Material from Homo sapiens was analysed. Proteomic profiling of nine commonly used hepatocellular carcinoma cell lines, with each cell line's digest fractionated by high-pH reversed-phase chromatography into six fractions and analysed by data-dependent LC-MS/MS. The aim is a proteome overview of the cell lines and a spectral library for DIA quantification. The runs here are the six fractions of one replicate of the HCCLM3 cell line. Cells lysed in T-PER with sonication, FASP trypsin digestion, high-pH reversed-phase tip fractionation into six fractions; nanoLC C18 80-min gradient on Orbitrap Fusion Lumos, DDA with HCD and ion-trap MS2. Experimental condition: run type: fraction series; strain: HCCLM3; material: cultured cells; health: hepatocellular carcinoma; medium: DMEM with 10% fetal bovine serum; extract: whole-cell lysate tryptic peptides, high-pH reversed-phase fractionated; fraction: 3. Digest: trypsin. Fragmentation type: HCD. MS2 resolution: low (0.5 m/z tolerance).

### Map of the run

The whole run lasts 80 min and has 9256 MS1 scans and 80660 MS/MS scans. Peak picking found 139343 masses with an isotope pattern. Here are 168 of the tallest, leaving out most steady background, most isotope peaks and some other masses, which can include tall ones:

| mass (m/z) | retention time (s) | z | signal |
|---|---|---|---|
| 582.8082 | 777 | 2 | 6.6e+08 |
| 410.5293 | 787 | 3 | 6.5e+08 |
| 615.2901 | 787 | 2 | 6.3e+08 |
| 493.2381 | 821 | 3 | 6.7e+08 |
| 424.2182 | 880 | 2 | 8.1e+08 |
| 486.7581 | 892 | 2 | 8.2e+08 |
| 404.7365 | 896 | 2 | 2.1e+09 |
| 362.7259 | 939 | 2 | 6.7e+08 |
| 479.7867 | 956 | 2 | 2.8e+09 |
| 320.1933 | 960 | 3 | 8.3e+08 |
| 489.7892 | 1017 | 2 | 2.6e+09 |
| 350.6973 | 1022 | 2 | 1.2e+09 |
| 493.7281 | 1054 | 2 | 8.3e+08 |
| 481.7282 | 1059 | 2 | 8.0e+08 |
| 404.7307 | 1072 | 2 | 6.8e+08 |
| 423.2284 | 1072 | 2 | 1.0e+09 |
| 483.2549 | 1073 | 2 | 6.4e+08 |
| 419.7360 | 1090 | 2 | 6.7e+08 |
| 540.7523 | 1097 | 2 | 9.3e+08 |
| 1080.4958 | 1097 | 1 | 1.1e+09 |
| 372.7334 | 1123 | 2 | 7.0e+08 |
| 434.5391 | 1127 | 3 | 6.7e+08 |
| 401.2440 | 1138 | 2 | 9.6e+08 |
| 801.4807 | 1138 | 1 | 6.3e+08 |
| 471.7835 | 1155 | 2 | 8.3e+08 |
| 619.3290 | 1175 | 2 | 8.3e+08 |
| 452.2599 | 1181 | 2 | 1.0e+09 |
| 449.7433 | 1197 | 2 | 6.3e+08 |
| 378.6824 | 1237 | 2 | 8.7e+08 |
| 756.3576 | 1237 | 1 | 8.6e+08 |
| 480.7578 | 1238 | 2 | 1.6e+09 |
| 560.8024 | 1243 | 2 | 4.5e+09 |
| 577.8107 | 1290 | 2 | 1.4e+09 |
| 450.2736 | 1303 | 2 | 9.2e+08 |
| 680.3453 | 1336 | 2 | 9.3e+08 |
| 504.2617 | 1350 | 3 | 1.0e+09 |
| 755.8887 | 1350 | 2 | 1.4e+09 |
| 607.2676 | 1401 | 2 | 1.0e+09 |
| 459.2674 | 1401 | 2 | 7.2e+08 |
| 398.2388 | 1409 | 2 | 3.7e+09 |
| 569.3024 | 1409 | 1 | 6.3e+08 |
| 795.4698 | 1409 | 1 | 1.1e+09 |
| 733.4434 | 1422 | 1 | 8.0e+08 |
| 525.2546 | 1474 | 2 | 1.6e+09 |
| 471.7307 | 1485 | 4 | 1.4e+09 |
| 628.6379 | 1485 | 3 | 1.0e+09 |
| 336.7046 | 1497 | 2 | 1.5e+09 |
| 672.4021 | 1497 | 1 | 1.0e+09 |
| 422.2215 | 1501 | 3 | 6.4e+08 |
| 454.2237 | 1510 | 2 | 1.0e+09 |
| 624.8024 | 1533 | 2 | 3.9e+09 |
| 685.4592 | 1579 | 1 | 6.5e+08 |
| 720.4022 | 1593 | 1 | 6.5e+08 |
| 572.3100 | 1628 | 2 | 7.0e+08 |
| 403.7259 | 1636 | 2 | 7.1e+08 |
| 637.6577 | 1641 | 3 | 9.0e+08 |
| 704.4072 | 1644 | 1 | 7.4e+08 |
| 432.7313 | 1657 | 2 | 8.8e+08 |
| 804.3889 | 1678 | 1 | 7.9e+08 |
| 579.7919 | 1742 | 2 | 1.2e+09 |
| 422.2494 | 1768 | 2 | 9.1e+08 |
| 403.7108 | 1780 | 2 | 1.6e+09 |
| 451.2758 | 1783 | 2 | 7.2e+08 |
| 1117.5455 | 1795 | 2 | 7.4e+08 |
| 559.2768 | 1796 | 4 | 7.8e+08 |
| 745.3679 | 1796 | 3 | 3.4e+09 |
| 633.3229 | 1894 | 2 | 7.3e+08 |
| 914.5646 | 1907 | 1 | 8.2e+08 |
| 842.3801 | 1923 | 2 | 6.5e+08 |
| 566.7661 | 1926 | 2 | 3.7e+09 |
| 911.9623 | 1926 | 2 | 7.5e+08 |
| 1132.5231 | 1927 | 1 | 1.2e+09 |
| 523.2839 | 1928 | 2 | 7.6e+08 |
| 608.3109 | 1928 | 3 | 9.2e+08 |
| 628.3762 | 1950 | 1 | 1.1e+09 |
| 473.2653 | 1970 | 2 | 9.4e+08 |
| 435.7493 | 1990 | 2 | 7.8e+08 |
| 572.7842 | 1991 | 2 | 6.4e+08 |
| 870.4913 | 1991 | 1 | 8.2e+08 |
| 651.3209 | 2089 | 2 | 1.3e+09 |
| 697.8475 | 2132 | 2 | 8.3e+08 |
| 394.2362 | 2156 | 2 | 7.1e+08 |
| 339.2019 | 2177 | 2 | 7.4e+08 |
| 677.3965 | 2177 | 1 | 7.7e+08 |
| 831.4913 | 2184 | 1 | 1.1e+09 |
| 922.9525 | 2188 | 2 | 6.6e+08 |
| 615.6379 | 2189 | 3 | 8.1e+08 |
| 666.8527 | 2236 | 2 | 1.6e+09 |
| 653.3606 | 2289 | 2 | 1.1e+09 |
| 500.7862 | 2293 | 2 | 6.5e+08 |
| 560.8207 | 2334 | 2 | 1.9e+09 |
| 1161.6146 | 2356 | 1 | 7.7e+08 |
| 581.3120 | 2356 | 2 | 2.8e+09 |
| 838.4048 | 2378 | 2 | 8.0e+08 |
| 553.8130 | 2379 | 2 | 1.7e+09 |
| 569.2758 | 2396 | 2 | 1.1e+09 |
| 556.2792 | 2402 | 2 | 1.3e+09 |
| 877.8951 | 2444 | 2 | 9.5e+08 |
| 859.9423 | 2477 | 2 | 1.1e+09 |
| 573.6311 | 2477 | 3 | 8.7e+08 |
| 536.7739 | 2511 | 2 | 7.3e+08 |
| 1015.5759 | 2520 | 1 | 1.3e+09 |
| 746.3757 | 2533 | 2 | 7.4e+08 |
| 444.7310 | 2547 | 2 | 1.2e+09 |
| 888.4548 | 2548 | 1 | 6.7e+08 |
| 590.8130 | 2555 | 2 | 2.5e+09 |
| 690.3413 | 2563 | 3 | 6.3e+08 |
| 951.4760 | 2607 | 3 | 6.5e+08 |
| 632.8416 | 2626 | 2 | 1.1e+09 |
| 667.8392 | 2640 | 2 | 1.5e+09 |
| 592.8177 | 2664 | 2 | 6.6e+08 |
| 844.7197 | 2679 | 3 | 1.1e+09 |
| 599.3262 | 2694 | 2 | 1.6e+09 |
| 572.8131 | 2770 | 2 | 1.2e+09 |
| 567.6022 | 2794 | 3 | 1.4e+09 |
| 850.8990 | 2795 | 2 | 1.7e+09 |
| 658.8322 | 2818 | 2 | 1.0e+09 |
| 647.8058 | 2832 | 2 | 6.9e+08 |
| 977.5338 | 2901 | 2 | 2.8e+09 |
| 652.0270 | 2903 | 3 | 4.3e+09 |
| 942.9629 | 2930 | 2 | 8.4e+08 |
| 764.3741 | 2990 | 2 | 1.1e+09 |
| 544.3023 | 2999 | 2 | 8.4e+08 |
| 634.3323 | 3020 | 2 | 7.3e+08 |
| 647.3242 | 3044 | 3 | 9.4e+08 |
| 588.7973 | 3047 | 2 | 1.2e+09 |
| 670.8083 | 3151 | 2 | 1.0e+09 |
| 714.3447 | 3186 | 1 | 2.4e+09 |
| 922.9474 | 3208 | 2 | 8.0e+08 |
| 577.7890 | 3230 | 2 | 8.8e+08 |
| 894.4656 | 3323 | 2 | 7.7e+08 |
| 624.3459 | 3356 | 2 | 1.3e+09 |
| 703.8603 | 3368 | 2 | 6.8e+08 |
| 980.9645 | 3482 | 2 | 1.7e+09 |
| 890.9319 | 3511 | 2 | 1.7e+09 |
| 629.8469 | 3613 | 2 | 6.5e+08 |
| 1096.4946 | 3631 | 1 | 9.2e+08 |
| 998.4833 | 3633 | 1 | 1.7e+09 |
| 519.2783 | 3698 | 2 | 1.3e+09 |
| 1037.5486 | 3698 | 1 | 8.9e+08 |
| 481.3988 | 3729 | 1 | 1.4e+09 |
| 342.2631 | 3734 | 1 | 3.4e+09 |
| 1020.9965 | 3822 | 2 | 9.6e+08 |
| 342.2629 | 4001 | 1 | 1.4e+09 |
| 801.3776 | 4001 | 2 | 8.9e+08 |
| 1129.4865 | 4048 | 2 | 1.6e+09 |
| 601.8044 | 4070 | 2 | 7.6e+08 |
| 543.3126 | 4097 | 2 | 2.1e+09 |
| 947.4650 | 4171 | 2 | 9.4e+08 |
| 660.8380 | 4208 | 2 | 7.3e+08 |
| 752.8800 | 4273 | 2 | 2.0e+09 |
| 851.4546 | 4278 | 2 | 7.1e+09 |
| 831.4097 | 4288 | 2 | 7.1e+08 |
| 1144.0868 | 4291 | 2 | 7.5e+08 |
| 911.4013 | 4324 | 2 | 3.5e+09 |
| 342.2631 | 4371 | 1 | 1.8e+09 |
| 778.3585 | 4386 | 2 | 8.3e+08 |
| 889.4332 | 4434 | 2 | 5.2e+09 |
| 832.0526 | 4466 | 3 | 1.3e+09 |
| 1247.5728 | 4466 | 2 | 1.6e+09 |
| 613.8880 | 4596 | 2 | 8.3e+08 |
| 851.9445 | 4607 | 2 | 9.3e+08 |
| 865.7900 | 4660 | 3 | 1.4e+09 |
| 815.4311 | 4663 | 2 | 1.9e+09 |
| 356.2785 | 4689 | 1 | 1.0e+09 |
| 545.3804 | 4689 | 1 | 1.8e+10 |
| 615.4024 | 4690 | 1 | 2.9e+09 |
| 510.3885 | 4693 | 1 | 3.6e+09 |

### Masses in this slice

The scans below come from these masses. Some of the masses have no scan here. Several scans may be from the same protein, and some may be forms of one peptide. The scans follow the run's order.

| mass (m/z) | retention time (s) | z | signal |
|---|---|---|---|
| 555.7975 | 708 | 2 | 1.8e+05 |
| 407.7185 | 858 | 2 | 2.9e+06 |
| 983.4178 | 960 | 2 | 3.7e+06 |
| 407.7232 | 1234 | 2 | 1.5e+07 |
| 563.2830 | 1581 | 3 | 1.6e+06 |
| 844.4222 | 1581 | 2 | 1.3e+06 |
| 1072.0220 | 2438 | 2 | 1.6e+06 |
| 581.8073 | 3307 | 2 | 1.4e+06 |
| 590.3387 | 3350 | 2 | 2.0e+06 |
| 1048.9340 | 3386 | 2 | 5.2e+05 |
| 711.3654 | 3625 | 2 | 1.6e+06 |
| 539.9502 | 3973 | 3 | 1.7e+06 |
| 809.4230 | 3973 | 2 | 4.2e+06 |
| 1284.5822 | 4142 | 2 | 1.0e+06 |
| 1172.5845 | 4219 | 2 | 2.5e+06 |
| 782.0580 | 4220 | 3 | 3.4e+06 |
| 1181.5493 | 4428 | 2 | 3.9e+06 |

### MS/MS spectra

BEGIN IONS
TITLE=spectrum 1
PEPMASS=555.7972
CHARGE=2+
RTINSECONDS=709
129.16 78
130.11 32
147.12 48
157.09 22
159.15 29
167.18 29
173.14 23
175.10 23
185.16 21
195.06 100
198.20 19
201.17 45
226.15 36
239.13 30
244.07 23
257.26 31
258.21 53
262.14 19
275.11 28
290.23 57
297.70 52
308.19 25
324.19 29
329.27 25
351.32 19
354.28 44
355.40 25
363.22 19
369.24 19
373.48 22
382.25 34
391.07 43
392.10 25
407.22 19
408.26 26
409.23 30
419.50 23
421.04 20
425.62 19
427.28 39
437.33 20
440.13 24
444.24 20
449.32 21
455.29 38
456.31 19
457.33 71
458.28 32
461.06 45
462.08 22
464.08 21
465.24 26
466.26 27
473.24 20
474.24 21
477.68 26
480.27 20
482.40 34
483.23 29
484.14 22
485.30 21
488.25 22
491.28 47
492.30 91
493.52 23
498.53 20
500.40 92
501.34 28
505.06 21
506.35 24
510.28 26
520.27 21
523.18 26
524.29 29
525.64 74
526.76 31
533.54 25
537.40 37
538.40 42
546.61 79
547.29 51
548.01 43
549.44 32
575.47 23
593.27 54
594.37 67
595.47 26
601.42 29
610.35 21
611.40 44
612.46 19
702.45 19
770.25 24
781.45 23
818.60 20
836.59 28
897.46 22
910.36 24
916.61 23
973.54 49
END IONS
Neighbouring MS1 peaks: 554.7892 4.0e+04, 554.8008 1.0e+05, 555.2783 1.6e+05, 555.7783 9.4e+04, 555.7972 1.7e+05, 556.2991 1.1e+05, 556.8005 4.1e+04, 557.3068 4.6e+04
Peptide: HGLTTTPQQK
Probability correct: 99%
Could also be: none found
Source protein: FYVE, RhoGEF and PH domain-containing protein 4 (FGD4, Q96M96)
Matched peaks: 147.12 is y1, 167.18 is a2, 195.06 is b2, 275.11 is y2, 308.19 is b3, 409.23 is b4, 492.30 is b5-H2O, 500.40 is y4, 501.34 is y4 iso1, 510.28 is b5, 546.61 is p-H2O++, 593.27 is b6-H2O, 601.42 is y5, 611.40 is b6, 612.46 is b6 iso1, 702.45 is y6, 916.61 is y8, 973.54 is y9

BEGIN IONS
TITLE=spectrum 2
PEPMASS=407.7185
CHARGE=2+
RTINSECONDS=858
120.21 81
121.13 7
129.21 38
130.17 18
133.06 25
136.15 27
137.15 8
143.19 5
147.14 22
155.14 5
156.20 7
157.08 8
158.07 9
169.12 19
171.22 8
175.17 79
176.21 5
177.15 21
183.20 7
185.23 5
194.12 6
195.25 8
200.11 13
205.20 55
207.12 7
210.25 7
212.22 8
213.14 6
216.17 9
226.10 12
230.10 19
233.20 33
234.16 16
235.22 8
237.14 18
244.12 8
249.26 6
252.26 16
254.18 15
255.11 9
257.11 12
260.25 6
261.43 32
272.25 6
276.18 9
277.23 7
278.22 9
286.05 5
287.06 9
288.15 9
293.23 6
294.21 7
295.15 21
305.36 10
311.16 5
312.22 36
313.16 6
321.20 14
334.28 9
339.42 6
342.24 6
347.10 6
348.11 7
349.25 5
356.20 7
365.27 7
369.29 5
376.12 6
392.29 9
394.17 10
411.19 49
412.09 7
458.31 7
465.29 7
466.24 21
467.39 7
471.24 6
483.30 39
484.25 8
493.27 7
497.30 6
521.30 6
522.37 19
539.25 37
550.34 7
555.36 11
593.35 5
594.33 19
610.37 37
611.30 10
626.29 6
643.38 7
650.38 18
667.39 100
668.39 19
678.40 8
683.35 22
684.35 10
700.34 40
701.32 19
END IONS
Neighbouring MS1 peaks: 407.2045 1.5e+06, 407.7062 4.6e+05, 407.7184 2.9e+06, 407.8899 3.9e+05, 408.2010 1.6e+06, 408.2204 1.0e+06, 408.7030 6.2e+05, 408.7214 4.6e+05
Peptide: FGAQVHR
Probability correct: 99%
Could also be: none found
Source protein: N-acylneuraminate cytidylyltransferase (CMAS, Q8NFW8)
Matched peaks: 175.17 is y1, 177.15 is a2, 205.20 is b2, 276.18 is b3, 294.21 is y2-H2O, 295.15 is y2-NH3, 312.22 is y2, 334.28 is y6++, 411.19 is y3, 412.09 is y3 iso1, 539.25 is y4, 593.35 is y5-NH3, 610.37 is y5, 611.30 is y5 iso1, 650.38 is y6-NH3, 667.39 is y6, 668.39 is y6 iso1

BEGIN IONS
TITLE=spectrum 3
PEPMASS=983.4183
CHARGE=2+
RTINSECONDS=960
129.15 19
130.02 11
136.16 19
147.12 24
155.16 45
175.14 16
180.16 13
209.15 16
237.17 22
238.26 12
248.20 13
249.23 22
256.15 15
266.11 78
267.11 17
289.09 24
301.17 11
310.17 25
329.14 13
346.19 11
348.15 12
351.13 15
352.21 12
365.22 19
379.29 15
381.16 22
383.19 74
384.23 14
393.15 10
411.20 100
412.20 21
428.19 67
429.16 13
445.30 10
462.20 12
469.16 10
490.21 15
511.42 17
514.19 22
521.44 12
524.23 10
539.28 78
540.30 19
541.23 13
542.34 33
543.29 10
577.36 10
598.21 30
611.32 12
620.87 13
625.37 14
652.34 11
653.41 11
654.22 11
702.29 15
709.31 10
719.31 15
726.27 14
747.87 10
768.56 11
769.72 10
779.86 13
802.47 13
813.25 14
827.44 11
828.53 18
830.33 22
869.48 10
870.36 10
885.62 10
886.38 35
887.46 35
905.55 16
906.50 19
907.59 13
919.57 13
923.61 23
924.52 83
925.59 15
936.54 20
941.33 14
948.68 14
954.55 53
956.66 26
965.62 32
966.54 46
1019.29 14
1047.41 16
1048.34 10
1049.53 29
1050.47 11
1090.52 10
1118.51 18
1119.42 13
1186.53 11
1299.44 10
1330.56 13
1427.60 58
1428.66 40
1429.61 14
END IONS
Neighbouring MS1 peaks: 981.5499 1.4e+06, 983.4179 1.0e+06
Peptide: SSVHQPGSHYC[+57.0215]QGC[+57.0215]AYK
Probability correct: 99%
Could also be: none found
Source protein: Cysteine-rich PDZ-binding protein (CRIPT, Q9P021)
Matched peaks: 129.15 is y1-H2O, 136.16 is immonium Y, 147.12 is y1 or a2, 175.14 is b2, 256.15 is b3-H2O, 310.17 is y2, 381.16 is y3, 383.19 is a4, 393.15 is b4-H2O, 411.20 is b4, 412.20 is b4 iso1, 524.23 is y4-NH3, 539.28 is b5, 540.30 is b5 iso1, 541.23 is y4, 598.21 is y5, 709.31 is y6-NH3, 726.27 is y6, 886.38 is y7, 1049.53 is y8, 1050.47 is y8 iso1, 1186.53 is y9, 1330.56 is y11, 1427.60 is y12, 1428.66 is y12 iso1

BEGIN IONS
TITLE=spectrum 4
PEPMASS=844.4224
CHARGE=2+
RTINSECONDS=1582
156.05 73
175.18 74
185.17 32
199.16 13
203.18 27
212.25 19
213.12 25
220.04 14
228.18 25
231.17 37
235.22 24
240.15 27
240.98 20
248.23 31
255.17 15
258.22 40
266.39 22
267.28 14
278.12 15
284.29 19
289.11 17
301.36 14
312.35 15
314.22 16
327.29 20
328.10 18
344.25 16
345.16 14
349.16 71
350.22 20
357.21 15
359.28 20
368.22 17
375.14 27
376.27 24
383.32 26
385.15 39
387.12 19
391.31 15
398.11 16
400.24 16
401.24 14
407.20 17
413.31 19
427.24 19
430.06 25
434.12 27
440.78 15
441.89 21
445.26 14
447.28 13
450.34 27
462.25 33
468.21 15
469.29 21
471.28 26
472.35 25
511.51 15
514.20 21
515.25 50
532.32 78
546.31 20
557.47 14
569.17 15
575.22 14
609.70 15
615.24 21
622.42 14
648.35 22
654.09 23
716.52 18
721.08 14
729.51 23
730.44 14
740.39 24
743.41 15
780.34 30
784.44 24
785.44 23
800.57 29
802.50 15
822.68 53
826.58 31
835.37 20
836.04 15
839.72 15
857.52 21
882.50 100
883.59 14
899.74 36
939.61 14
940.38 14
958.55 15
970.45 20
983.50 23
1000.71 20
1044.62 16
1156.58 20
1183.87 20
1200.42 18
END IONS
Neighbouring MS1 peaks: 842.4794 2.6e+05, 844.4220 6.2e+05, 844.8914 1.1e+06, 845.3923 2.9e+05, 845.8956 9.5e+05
Peptide: TEQESITPGGRPPYR
Probability correct: 99%
Could also be: none found
Source protein: Signal-induced proliferation-associated 1-like protein 3 (SIPA1L3, O60292)
Matched peaks: 175.18 is y1, 203.18 is a2, 213.12 is b2-H2O, 231.17 is b2, 359.28 is b3, 471.28 is b4-NH3, 532.32 is y4, 557.47 is y10++ or b5-H2O, 575.22 is b5, 802.50 is y7, 835.37 is p-H2O++, 899.74 is y8, 983.50 is b10-NH3 or y9-NH3, 1000.71 is y9 or b10, 1156.58 is b11

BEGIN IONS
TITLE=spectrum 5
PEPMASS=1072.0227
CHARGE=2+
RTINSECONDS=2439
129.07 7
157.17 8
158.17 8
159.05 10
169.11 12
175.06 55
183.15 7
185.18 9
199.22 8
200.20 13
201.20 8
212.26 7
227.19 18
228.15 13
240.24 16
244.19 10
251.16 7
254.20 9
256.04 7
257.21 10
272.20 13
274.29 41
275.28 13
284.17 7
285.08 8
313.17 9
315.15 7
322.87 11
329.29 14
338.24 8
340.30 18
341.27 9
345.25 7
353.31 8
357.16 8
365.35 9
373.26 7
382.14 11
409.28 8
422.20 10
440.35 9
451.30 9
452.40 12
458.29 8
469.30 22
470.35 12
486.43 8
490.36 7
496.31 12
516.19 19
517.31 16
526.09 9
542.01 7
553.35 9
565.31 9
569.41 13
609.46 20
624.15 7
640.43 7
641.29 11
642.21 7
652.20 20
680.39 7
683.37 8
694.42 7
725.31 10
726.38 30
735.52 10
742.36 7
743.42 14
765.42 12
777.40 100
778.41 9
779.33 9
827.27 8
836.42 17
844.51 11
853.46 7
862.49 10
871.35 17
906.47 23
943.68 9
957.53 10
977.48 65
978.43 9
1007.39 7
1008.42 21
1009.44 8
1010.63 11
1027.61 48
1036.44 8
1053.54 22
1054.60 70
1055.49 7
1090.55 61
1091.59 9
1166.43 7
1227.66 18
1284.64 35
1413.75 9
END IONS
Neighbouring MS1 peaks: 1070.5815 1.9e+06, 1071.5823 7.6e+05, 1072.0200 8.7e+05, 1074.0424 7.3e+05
Peptide: ASVGSPSSGEGHLAEPALSAYR
Probability correct: 99%
Could also be: none found
Source protein: Signal-induced proliferation-associated 1-like protein 3 (SIPA1L3, O60292)
Matched peaks: 157.17 is y1-H2O, 159.05 is b2, 175.06 is y1, 315.15 is b4, 338.24 is y2, 409.28 is y3, 496.31 is y4, 609.46 is y5, 680.39 is y6, 777.40 is y7, 778.41 is y7 iso1, 906.47 is y8, 943.68 is y19++, 977.48 is y9, 978.43 is y9 iso1, 1027.61 is y21-H2O++, 1053.54 is b12, 1090.55 is y10, 1091.59 is y10 iso1, 1166.43 is b13, 1227.66 is y11, 1284.64 is y12, 1413.75 is y13

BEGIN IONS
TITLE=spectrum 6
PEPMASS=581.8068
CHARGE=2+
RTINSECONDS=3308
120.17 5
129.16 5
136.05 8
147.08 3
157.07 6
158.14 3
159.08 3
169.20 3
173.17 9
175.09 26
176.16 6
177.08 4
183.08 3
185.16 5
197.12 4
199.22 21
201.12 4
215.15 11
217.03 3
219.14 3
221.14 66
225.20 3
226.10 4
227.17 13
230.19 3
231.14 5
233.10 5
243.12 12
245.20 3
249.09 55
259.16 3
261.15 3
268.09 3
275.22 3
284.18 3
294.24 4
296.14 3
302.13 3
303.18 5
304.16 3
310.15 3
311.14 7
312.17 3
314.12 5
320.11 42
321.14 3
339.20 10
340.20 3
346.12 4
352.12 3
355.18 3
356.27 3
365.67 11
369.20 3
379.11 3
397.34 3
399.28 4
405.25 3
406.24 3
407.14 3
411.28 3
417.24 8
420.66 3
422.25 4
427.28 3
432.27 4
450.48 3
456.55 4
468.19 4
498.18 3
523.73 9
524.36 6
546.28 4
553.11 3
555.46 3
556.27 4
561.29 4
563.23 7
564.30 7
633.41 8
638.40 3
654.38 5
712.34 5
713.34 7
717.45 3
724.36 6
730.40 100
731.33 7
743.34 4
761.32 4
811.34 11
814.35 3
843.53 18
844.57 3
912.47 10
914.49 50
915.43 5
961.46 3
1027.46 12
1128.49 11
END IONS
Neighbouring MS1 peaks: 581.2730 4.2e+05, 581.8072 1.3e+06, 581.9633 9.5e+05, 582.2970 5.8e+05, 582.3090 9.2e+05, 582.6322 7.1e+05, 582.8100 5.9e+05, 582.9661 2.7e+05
Peptide: TFALPSELER
Probability correct: 99%
Could also be: none found
Source protein: Cullin-1 (CUL1, Q13616)
Matched peaks: 120.17 is immonium F, 157.07 is y1-H2O, 175.09 is y1, 221.14 is a2, 231.14 is b2-H2O, 249.09 is b2, 302.13 is b3-H2O, 304.16 is y2, 320.11 is b3, 365.67 is y6++, 405.25 is a4, 417.24 is y3, 546.28 is y4, 633.41 is y5, 712.34 is y6-H2O, 713.34 is y6-NH3, 730.40 is y6, 731.33 is y6 iso1, 843.53 is y7, 844.57 is y7 iso1, 914.49 is y8, 915.43 is y8 iso1

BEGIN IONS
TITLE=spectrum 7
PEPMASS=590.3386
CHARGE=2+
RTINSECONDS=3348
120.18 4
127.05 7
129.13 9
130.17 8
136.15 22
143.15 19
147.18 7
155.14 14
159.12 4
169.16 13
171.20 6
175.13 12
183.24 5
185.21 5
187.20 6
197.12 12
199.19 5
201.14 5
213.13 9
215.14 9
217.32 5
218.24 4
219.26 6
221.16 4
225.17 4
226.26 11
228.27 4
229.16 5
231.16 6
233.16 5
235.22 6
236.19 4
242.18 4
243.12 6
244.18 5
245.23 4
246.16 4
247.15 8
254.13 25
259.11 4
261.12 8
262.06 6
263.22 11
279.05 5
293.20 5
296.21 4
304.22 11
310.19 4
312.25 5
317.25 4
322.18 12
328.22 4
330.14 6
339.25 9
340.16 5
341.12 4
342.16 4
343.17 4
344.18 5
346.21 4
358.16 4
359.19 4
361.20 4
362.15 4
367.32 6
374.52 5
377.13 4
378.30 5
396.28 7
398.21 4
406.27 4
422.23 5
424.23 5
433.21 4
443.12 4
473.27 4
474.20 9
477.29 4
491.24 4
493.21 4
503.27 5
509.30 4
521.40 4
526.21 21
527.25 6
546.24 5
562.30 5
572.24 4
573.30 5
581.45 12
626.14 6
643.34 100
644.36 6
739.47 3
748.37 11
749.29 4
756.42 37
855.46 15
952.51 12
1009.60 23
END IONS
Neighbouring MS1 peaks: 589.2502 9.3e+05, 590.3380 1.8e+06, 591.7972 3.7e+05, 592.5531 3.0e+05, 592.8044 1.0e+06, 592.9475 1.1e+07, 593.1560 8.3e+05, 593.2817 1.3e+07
Peptide: GIGPVLPLEER
Probability correct: 99%
Could also be: none found
Source protein: FYVE, RhoGEF and PH domain-containing protein 4 (FGD4, Q96M96)
Matched peaks: 143.15 is a2, 171.20 is b2, 175.13 is y1, 304.22 is y2, 322.18 is y5++, 406.27 is b5-H2O, 424.23 is b5, 433.21 is y3, 546.24 is y4, 581.45 is p-H2O++, 643.34 is y5, 644.36 is y5 iso1, 756.42 is y6, 855.46 is y7, 952.51 is y8, 1009.60 is y9

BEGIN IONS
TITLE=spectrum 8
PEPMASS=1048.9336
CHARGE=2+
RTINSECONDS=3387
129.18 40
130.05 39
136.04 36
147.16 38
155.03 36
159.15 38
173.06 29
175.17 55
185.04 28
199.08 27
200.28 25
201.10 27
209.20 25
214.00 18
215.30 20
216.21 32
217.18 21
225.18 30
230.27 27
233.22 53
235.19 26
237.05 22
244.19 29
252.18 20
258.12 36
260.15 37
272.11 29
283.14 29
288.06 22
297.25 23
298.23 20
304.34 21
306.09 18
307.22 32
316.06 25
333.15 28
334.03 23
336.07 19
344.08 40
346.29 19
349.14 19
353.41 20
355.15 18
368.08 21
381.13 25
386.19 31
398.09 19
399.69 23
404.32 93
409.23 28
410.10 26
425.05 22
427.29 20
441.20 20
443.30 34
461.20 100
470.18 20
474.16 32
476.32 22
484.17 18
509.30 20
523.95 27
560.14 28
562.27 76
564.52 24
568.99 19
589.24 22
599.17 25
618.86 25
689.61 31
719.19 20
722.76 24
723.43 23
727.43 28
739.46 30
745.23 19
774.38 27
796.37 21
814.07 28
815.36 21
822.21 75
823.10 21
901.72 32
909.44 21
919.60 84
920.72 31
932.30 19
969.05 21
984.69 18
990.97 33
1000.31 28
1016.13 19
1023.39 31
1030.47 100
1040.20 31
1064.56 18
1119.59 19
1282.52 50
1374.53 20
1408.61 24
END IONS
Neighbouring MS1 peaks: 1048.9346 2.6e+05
Peptide: WEQGQADYMGADSFDNIK with a sodium ion in place of a proton (+21.982 Da) (unlocalised)
Probability correct: 35%
Could also be: none found
Source protein: Glycogenin-1 (GYG1, P46976), if the peptide is right
Matched peaks: 129.18 is y1-H2O, 136.04 is immonium Y, 147.16 is y1, 260.15 is y2, 288.06 is a2, 316.06 is b2, 427.29 is b3-NH3, 484.17 is b4-NH3, 723.43 is y6, 815.36 is b7, 1040.20 is p-H2O++, 1119.59 is y10, 1282.52 is y11, 1374.53 is b12

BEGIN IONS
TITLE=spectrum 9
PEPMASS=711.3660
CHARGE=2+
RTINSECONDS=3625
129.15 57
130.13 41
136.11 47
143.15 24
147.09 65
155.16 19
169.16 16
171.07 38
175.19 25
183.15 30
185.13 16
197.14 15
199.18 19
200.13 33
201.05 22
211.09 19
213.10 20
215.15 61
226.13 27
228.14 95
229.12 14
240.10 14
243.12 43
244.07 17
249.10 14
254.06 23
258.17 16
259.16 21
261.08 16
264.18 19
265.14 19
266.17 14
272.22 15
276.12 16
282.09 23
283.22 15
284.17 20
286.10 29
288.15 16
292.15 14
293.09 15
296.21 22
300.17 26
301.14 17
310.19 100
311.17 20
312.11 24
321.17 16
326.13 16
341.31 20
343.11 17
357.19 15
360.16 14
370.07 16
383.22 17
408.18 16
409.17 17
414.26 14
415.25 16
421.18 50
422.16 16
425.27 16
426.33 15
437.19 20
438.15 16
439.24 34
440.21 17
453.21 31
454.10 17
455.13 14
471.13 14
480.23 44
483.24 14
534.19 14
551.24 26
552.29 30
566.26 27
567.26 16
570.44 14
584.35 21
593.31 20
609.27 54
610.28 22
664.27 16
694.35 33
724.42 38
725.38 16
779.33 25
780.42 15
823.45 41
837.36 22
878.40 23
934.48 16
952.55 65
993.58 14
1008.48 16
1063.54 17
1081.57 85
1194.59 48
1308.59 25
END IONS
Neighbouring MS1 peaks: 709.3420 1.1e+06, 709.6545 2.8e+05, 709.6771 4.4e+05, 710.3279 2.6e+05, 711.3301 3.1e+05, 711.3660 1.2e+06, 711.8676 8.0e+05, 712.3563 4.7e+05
Peptide: INIEEETLGFTR
Probability correct: 99%
Could also be: none found
Source protein: Isoform 4 of Microtubule cross-linking factor 1 (MTCL1, Q9Y4B5-4)
Matched peaks: 175.19 is y1, 200.13 is a2, 211.09 is b2-NH3, 228.14 is b2, 258.17 is y2-H2O, 259.16 is y2-NH3, 276.12 is y2, 341.31 is b3, 453.21 is b4-NH3, 480.23 is y4, 593.31 is y5, 694.35 is y6, 823.45 is y7, 934.48 is y8-H2O, 952.55 is y8, 1063.54 is y9-H2O, 1081.57 is y9, 1194.59 is y10, 1308.59 is y11

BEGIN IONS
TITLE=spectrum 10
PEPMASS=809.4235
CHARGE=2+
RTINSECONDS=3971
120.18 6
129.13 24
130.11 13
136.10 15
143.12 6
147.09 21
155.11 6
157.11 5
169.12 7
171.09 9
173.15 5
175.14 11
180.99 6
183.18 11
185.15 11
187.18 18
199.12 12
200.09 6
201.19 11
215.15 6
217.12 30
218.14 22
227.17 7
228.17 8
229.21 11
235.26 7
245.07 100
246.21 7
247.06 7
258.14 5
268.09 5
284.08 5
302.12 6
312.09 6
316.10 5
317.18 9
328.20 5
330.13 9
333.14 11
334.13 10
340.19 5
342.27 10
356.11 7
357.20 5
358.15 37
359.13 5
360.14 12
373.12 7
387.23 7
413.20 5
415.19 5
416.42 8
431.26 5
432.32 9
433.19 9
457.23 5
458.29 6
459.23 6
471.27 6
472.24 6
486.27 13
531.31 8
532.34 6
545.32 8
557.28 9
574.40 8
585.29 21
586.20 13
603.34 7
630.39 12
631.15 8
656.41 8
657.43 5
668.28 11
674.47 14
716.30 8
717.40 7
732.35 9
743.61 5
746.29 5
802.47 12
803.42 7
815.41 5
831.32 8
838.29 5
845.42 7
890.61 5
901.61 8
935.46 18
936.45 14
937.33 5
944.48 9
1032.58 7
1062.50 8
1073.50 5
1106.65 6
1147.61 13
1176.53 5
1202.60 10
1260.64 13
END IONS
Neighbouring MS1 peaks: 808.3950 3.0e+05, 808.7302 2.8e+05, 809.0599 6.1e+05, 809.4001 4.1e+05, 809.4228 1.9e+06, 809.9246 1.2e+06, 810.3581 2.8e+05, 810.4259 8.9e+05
Peptide: DEIIDMVKEEVVAK
Probability correct: 99%
Could also be: none found
Source protein: U6 snRNA-associated Sm-like protein LSm4 (LSM4, Q9Y4Z0)
Matched peaks: 129.13 is y1-H2O, 147.09 is y1, 201.19 is y2-NH3, 217.12 is a2, 218.14 is y2, 227.17 is b2-H2O, 245.07 is b2, 317.18 is y3, 330.13 is a3, 340.19 is b3-H2O, 358.15 is b3, 359.13 is b3 iso1, 416.42 is y4, 471.27 is b4, 545.32 is y5, 574.40 is y10++, 656.41 is y6-H2O, 674.47 is y6, 802.47 is y7, 803.42 is y7 iso1, 901.61 is y8, 944.48 is b8, 1032.58 is y9, 1073.50 is b9, 1147.61 is y10, 1202.60 is b10, 1260.64 is y11

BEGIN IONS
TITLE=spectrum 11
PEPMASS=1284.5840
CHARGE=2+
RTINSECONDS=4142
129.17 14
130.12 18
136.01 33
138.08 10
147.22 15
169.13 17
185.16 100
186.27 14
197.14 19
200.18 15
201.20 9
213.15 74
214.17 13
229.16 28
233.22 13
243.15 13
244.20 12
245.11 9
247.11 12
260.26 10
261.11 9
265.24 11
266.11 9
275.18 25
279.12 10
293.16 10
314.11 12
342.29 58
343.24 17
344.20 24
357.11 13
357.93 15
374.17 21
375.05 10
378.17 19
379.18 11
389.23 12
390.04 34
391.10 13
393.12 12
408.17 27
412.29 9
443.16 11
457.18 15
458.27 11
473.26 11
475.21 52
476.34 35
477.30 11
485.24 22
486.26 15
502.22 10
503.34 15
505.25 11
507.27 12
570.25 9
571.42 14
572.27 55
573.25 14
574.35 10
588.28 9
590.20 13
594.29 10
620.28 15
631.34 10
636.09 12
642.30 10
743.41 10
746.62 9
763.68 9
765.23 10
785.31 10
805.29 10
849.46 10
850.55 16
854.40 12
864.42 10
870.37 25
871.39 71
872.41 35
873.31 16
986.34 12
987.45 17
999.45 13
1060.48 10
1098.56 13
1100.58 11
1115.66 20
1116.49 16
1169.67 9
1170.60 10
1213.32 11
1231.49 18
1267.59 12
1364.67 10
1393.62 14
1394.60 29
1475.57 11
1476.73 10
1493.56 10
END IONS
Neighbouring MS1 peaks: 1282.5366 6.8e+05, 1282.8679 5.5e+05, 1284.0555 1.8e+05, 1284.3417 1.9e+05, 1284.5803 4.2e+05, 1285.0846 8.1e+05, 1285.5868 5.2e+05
Peptide: LVEYDIDEVVYDEDSPYQNIK + a sodium ion in place of a proton (+21.982 Da) (site open)
Probability correct: 90%
Could also be: none found
Source protein: Spermine synthase (SMS, P52788)
Matched peaks: 129.17 is y1-H2O, 130.12 is y1-NH3, 136.01 is immonium Y, 147.22 is y1, 185.16 is a2, 213.15 is b2, 260.26 is y2, 314.11 is a3, 342.29 is b3, 374.17 is y3, 502.22 is y4, 505.25 is b4, 620.28 is b5, 849.46 is y7, 986.34 is y8, 1115.66 is y9, 1116.49 is y9 iso1, 1393.62 is y11

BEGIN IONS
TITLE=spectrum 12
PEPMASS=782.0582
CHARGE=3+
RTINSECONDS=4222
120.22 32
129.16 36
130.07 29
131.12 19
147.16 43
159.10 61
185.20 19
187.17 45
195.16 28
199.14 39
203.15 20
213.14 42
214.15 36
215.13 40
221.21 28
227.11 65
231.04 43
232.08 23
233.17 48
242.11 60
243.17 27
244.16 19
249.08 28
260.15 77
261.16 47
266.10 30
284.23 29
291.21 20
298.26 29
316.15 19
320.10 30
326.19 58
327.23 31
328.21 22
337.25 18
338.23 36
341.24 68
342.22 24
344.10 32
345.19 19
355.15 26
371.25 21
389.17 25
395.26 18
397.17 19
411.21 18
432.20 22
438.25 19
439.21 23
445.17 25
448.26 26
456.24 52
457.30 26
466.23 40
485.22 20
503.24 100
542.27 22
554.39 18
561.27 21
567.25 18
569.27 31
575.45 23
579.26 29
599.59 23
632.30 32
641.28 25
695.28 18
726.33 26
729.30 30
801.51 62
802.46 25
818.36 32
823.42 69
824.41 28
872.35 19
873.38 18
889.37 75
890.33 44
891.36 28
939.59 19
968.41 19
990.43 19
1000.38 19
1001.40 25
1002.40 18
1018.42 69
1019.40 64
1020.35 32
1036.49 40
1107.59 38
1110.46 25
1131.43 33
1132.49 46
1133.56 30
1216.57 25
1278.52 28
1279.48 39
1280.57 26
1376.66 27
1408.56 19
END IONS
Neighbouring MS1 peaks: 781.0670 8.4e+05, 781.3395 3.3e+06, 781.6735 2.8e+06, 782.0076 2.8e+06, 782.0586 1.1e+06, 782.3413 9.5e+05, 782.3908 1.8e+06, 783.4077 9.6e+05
Peptide: EAHQLFLEPEVLDPESVELK, carrying a sodium ion in place of a proton (+21.982 Da) at an undetermined site
Probability correct: 90%
Could also be: none found
Source protein: Flap endonuclease 1 (FEN1, P39748)
Matched peaks: 120.22 is immonium F, 129.16 is y1-H2O, 147.16 is y1, 195.16 is y3++, 242.11 is y2-H2O, 260.15 is y2, 320.10 is b3-H2O, 338.23 is b3, 371.25 is y3-H2O, 389.17 is y3, 438.25 is a4, 448.26 is b4-H2O, 466.23 is b4, 561.27 is b5-H2O, 575.45 is y5, 579.26 is b5, 726.33 is y6 or b6, 823.42 is y7, 824.41 is y7 iso1, 968.41 is b8, 1279.48 is y11, 1280.57 is y11 iso1, 1376.66 is y12

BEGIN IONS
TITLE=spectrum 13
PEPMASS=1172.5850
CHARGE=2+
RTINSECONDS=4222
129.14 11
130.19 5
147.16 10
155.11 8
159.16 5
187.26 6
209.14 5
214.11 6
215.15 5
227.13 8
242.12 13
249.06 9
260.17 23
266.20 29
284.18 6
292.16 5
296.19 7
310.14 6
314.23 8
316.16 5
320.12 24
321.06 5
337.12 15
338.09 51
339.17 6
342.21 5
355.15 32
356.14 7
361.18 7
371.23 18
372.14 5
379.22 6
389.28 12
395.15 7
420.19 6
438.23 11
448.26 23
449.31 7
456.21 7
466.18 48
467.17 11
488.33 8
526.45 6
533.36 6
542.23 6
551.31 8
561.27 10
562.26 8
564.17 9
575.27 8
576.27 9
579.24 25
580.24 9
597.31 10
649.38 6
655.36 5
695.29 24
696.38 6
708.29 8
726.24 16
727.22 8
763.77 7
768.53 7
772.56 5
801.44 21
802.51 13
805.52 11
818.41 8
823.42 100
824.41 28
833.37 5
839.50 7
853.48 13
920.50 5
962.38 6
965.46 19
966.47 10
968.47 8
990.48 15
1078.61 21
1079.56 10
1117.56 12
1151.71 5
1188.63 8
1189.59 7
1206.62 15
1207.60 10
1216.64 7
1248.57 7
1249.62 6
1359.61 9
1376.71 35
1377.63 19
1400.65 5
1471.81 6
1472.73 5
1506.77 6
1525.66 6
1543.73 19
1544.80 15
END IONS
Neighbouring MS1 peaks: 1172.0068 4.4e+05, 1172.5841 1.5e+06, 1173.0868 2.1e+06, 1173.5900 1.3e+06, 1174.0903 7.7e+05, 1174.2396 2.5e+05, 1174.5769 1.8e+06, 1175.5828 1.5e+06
Same neutral mass as scan 12, at another charge and at about the same time. A modification may sit on another residue here, which would move the fragments between the two sites. Recurring here: scan 12's b4, b5, b8, y1, y2, y3, y5 and y12.
Peptide: EAHQLFLEPEVLDPESVELK, carrying a sodium ion in place of a proton (+21.982 Da) at an undetermined site
Probability correct: 90%
Could also be: none found
Source protein: Flap endonuclease 1 (FEN1, P39748)
Matched peaks: 129.14 is y1-H2O, 147.16 is y1, 242.12 is y2-H2O, 260.17 is y2, 310.14 is a3, 320.12 is b3-H2O, 338.09 is b3, 371.23 is y3-H2O, 389.28 is y3, 438.23 is a4, 448.26 is b4-H2O, 449.31 is b4-H2O iso1, 466.18 is b4, 467.17 is b4 iso1, 488.33 is y4, 551.31 is a5, 561.27 is b5-H2O, 575.27 is y5, 579.24 is b5, 580.24 is b5 iso1, 708.29 is b6-H2O, 726.24 is b6, 727.22 is b6 iso1, 801.44 is y7, 802.51 is y7 iso1, 839.50 is b7, 968.47 is b8, 1216.64 is b10, 1359.61 is y12-NH3, 1376.71 is y12, 1377.63 is y12 iso1, 1400.65 is a12, 1525.66 is b13-H2O, 1543.73 is b13, 1544.80 is b13 iso1

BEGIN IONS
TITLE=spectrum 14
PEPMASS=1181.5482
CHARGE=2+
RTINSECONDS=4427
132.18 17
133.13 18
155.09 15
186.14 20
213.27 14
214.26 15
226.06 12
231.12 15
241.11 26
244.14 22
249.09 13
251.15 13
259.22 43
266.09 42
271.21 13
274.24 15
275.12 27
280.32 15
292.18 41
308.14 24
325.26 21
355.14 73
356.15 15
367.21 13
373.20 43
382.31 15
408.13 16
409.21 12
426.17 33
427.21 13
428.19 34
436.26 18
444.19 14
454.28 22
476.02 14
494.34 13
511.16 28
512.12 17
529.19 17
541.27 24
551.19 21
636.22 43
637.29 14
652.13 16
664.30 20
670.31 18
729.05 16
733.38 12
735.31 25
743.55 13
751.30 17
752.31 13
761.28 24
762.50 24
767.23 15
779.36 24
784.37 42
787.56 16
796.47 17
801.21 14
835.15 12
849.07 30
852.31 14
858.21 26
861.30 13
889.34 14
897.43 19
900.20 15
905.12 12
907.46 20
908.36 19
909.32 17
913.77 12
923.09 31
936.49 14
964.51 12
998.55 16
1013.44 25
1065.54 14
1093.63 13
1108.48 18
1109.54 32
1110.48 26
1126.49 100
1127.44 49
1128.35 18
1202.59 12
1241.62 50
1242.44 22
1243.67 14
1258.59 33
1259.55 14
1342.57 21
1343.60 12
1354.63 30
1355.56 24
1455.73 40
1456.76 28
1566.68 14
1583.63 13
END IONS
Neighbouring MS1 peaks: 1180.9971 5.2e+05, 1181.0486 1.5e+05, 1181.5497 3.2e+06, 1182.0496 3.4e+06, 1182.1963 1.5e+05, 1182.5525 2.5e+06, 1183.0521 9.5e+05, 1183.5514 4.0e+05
Peptide: not identified

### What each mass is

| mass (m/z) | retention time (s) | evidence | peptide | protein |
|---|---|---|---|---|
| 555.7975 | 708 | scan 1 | HGLTTTPQQK | FGD4 |
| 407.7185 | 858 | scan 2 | FGAQVHR | CMAS |
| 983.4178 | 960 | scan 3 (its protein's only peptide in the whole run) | SSVHQPGSHYC[+57.0215]QGC[+57.0215]AYK | CRIPT (rests on one peptide) |
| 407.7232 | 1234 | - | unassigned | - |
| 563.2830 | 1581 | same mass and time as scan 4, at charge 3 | TEQESITPGGRPPYR | SIPA1L3 |
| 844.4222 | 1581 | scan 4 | TEQESITPGGRPPYR | SIPA1L3 |
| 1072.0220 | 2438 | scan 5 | ASVGSPSSGEGHLAEPALSAYR | SIPA1L3 |
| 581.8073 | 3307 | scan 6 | TFALPSELER | CUL1 |
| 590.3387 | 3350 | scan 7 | GIGPVLPLEER | FGD4 |
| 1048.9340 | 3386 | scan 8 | WEQGQADYMGADSFDNIK + a sodium ion in place of a proton (+21.982 Da) (site open) (only a guess) | GYG1, if the peptide is right |
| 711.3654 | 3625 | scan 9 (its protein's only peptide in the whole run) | INIEEETLGFTR | MTCL1 (rests on one peptide) |
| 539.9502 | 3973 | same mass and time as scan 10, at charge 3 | DEIIDMVKEEVVAK | LSM4 |
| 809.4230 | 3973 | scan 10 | DEIIDMVKEEVVAK | LSM4 |
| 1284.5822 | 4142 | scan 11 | LVEYDIDEVVYDEDSPYQNIK with a sodium ion in place of a proton (+21.982 Da); the site is not settled | SMS |
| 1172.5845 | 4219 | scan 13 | EAHQLFLEPEVLDPESVELK + a sodium ion in place of a proton (+21.982 Da) (site open) | FEN1 |
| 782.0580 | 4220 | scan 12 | EAHQLFLEPEVLDPESVELK and a sodium ion in place of a proton (+21.982 Da), position not fixed by the fragments | FEN1 |
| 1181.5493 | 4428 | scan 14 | unassigned | - |

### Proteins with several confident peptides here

- Scans 1 and 7: 2 peptides of FYVE, RhoGEF and PH domain-containing protein 4 (FGD4, Q96M96). These scans cover residues 56-65 and 160-170 of its 766 residues.
- Scans 4 and 5: 2 peptides of Signal-induced proliferation-associated 1-like protein 3 (SIPA1L3, O60292). These scans cover residues 447-468 and 1063-1077 of its 1781 residues.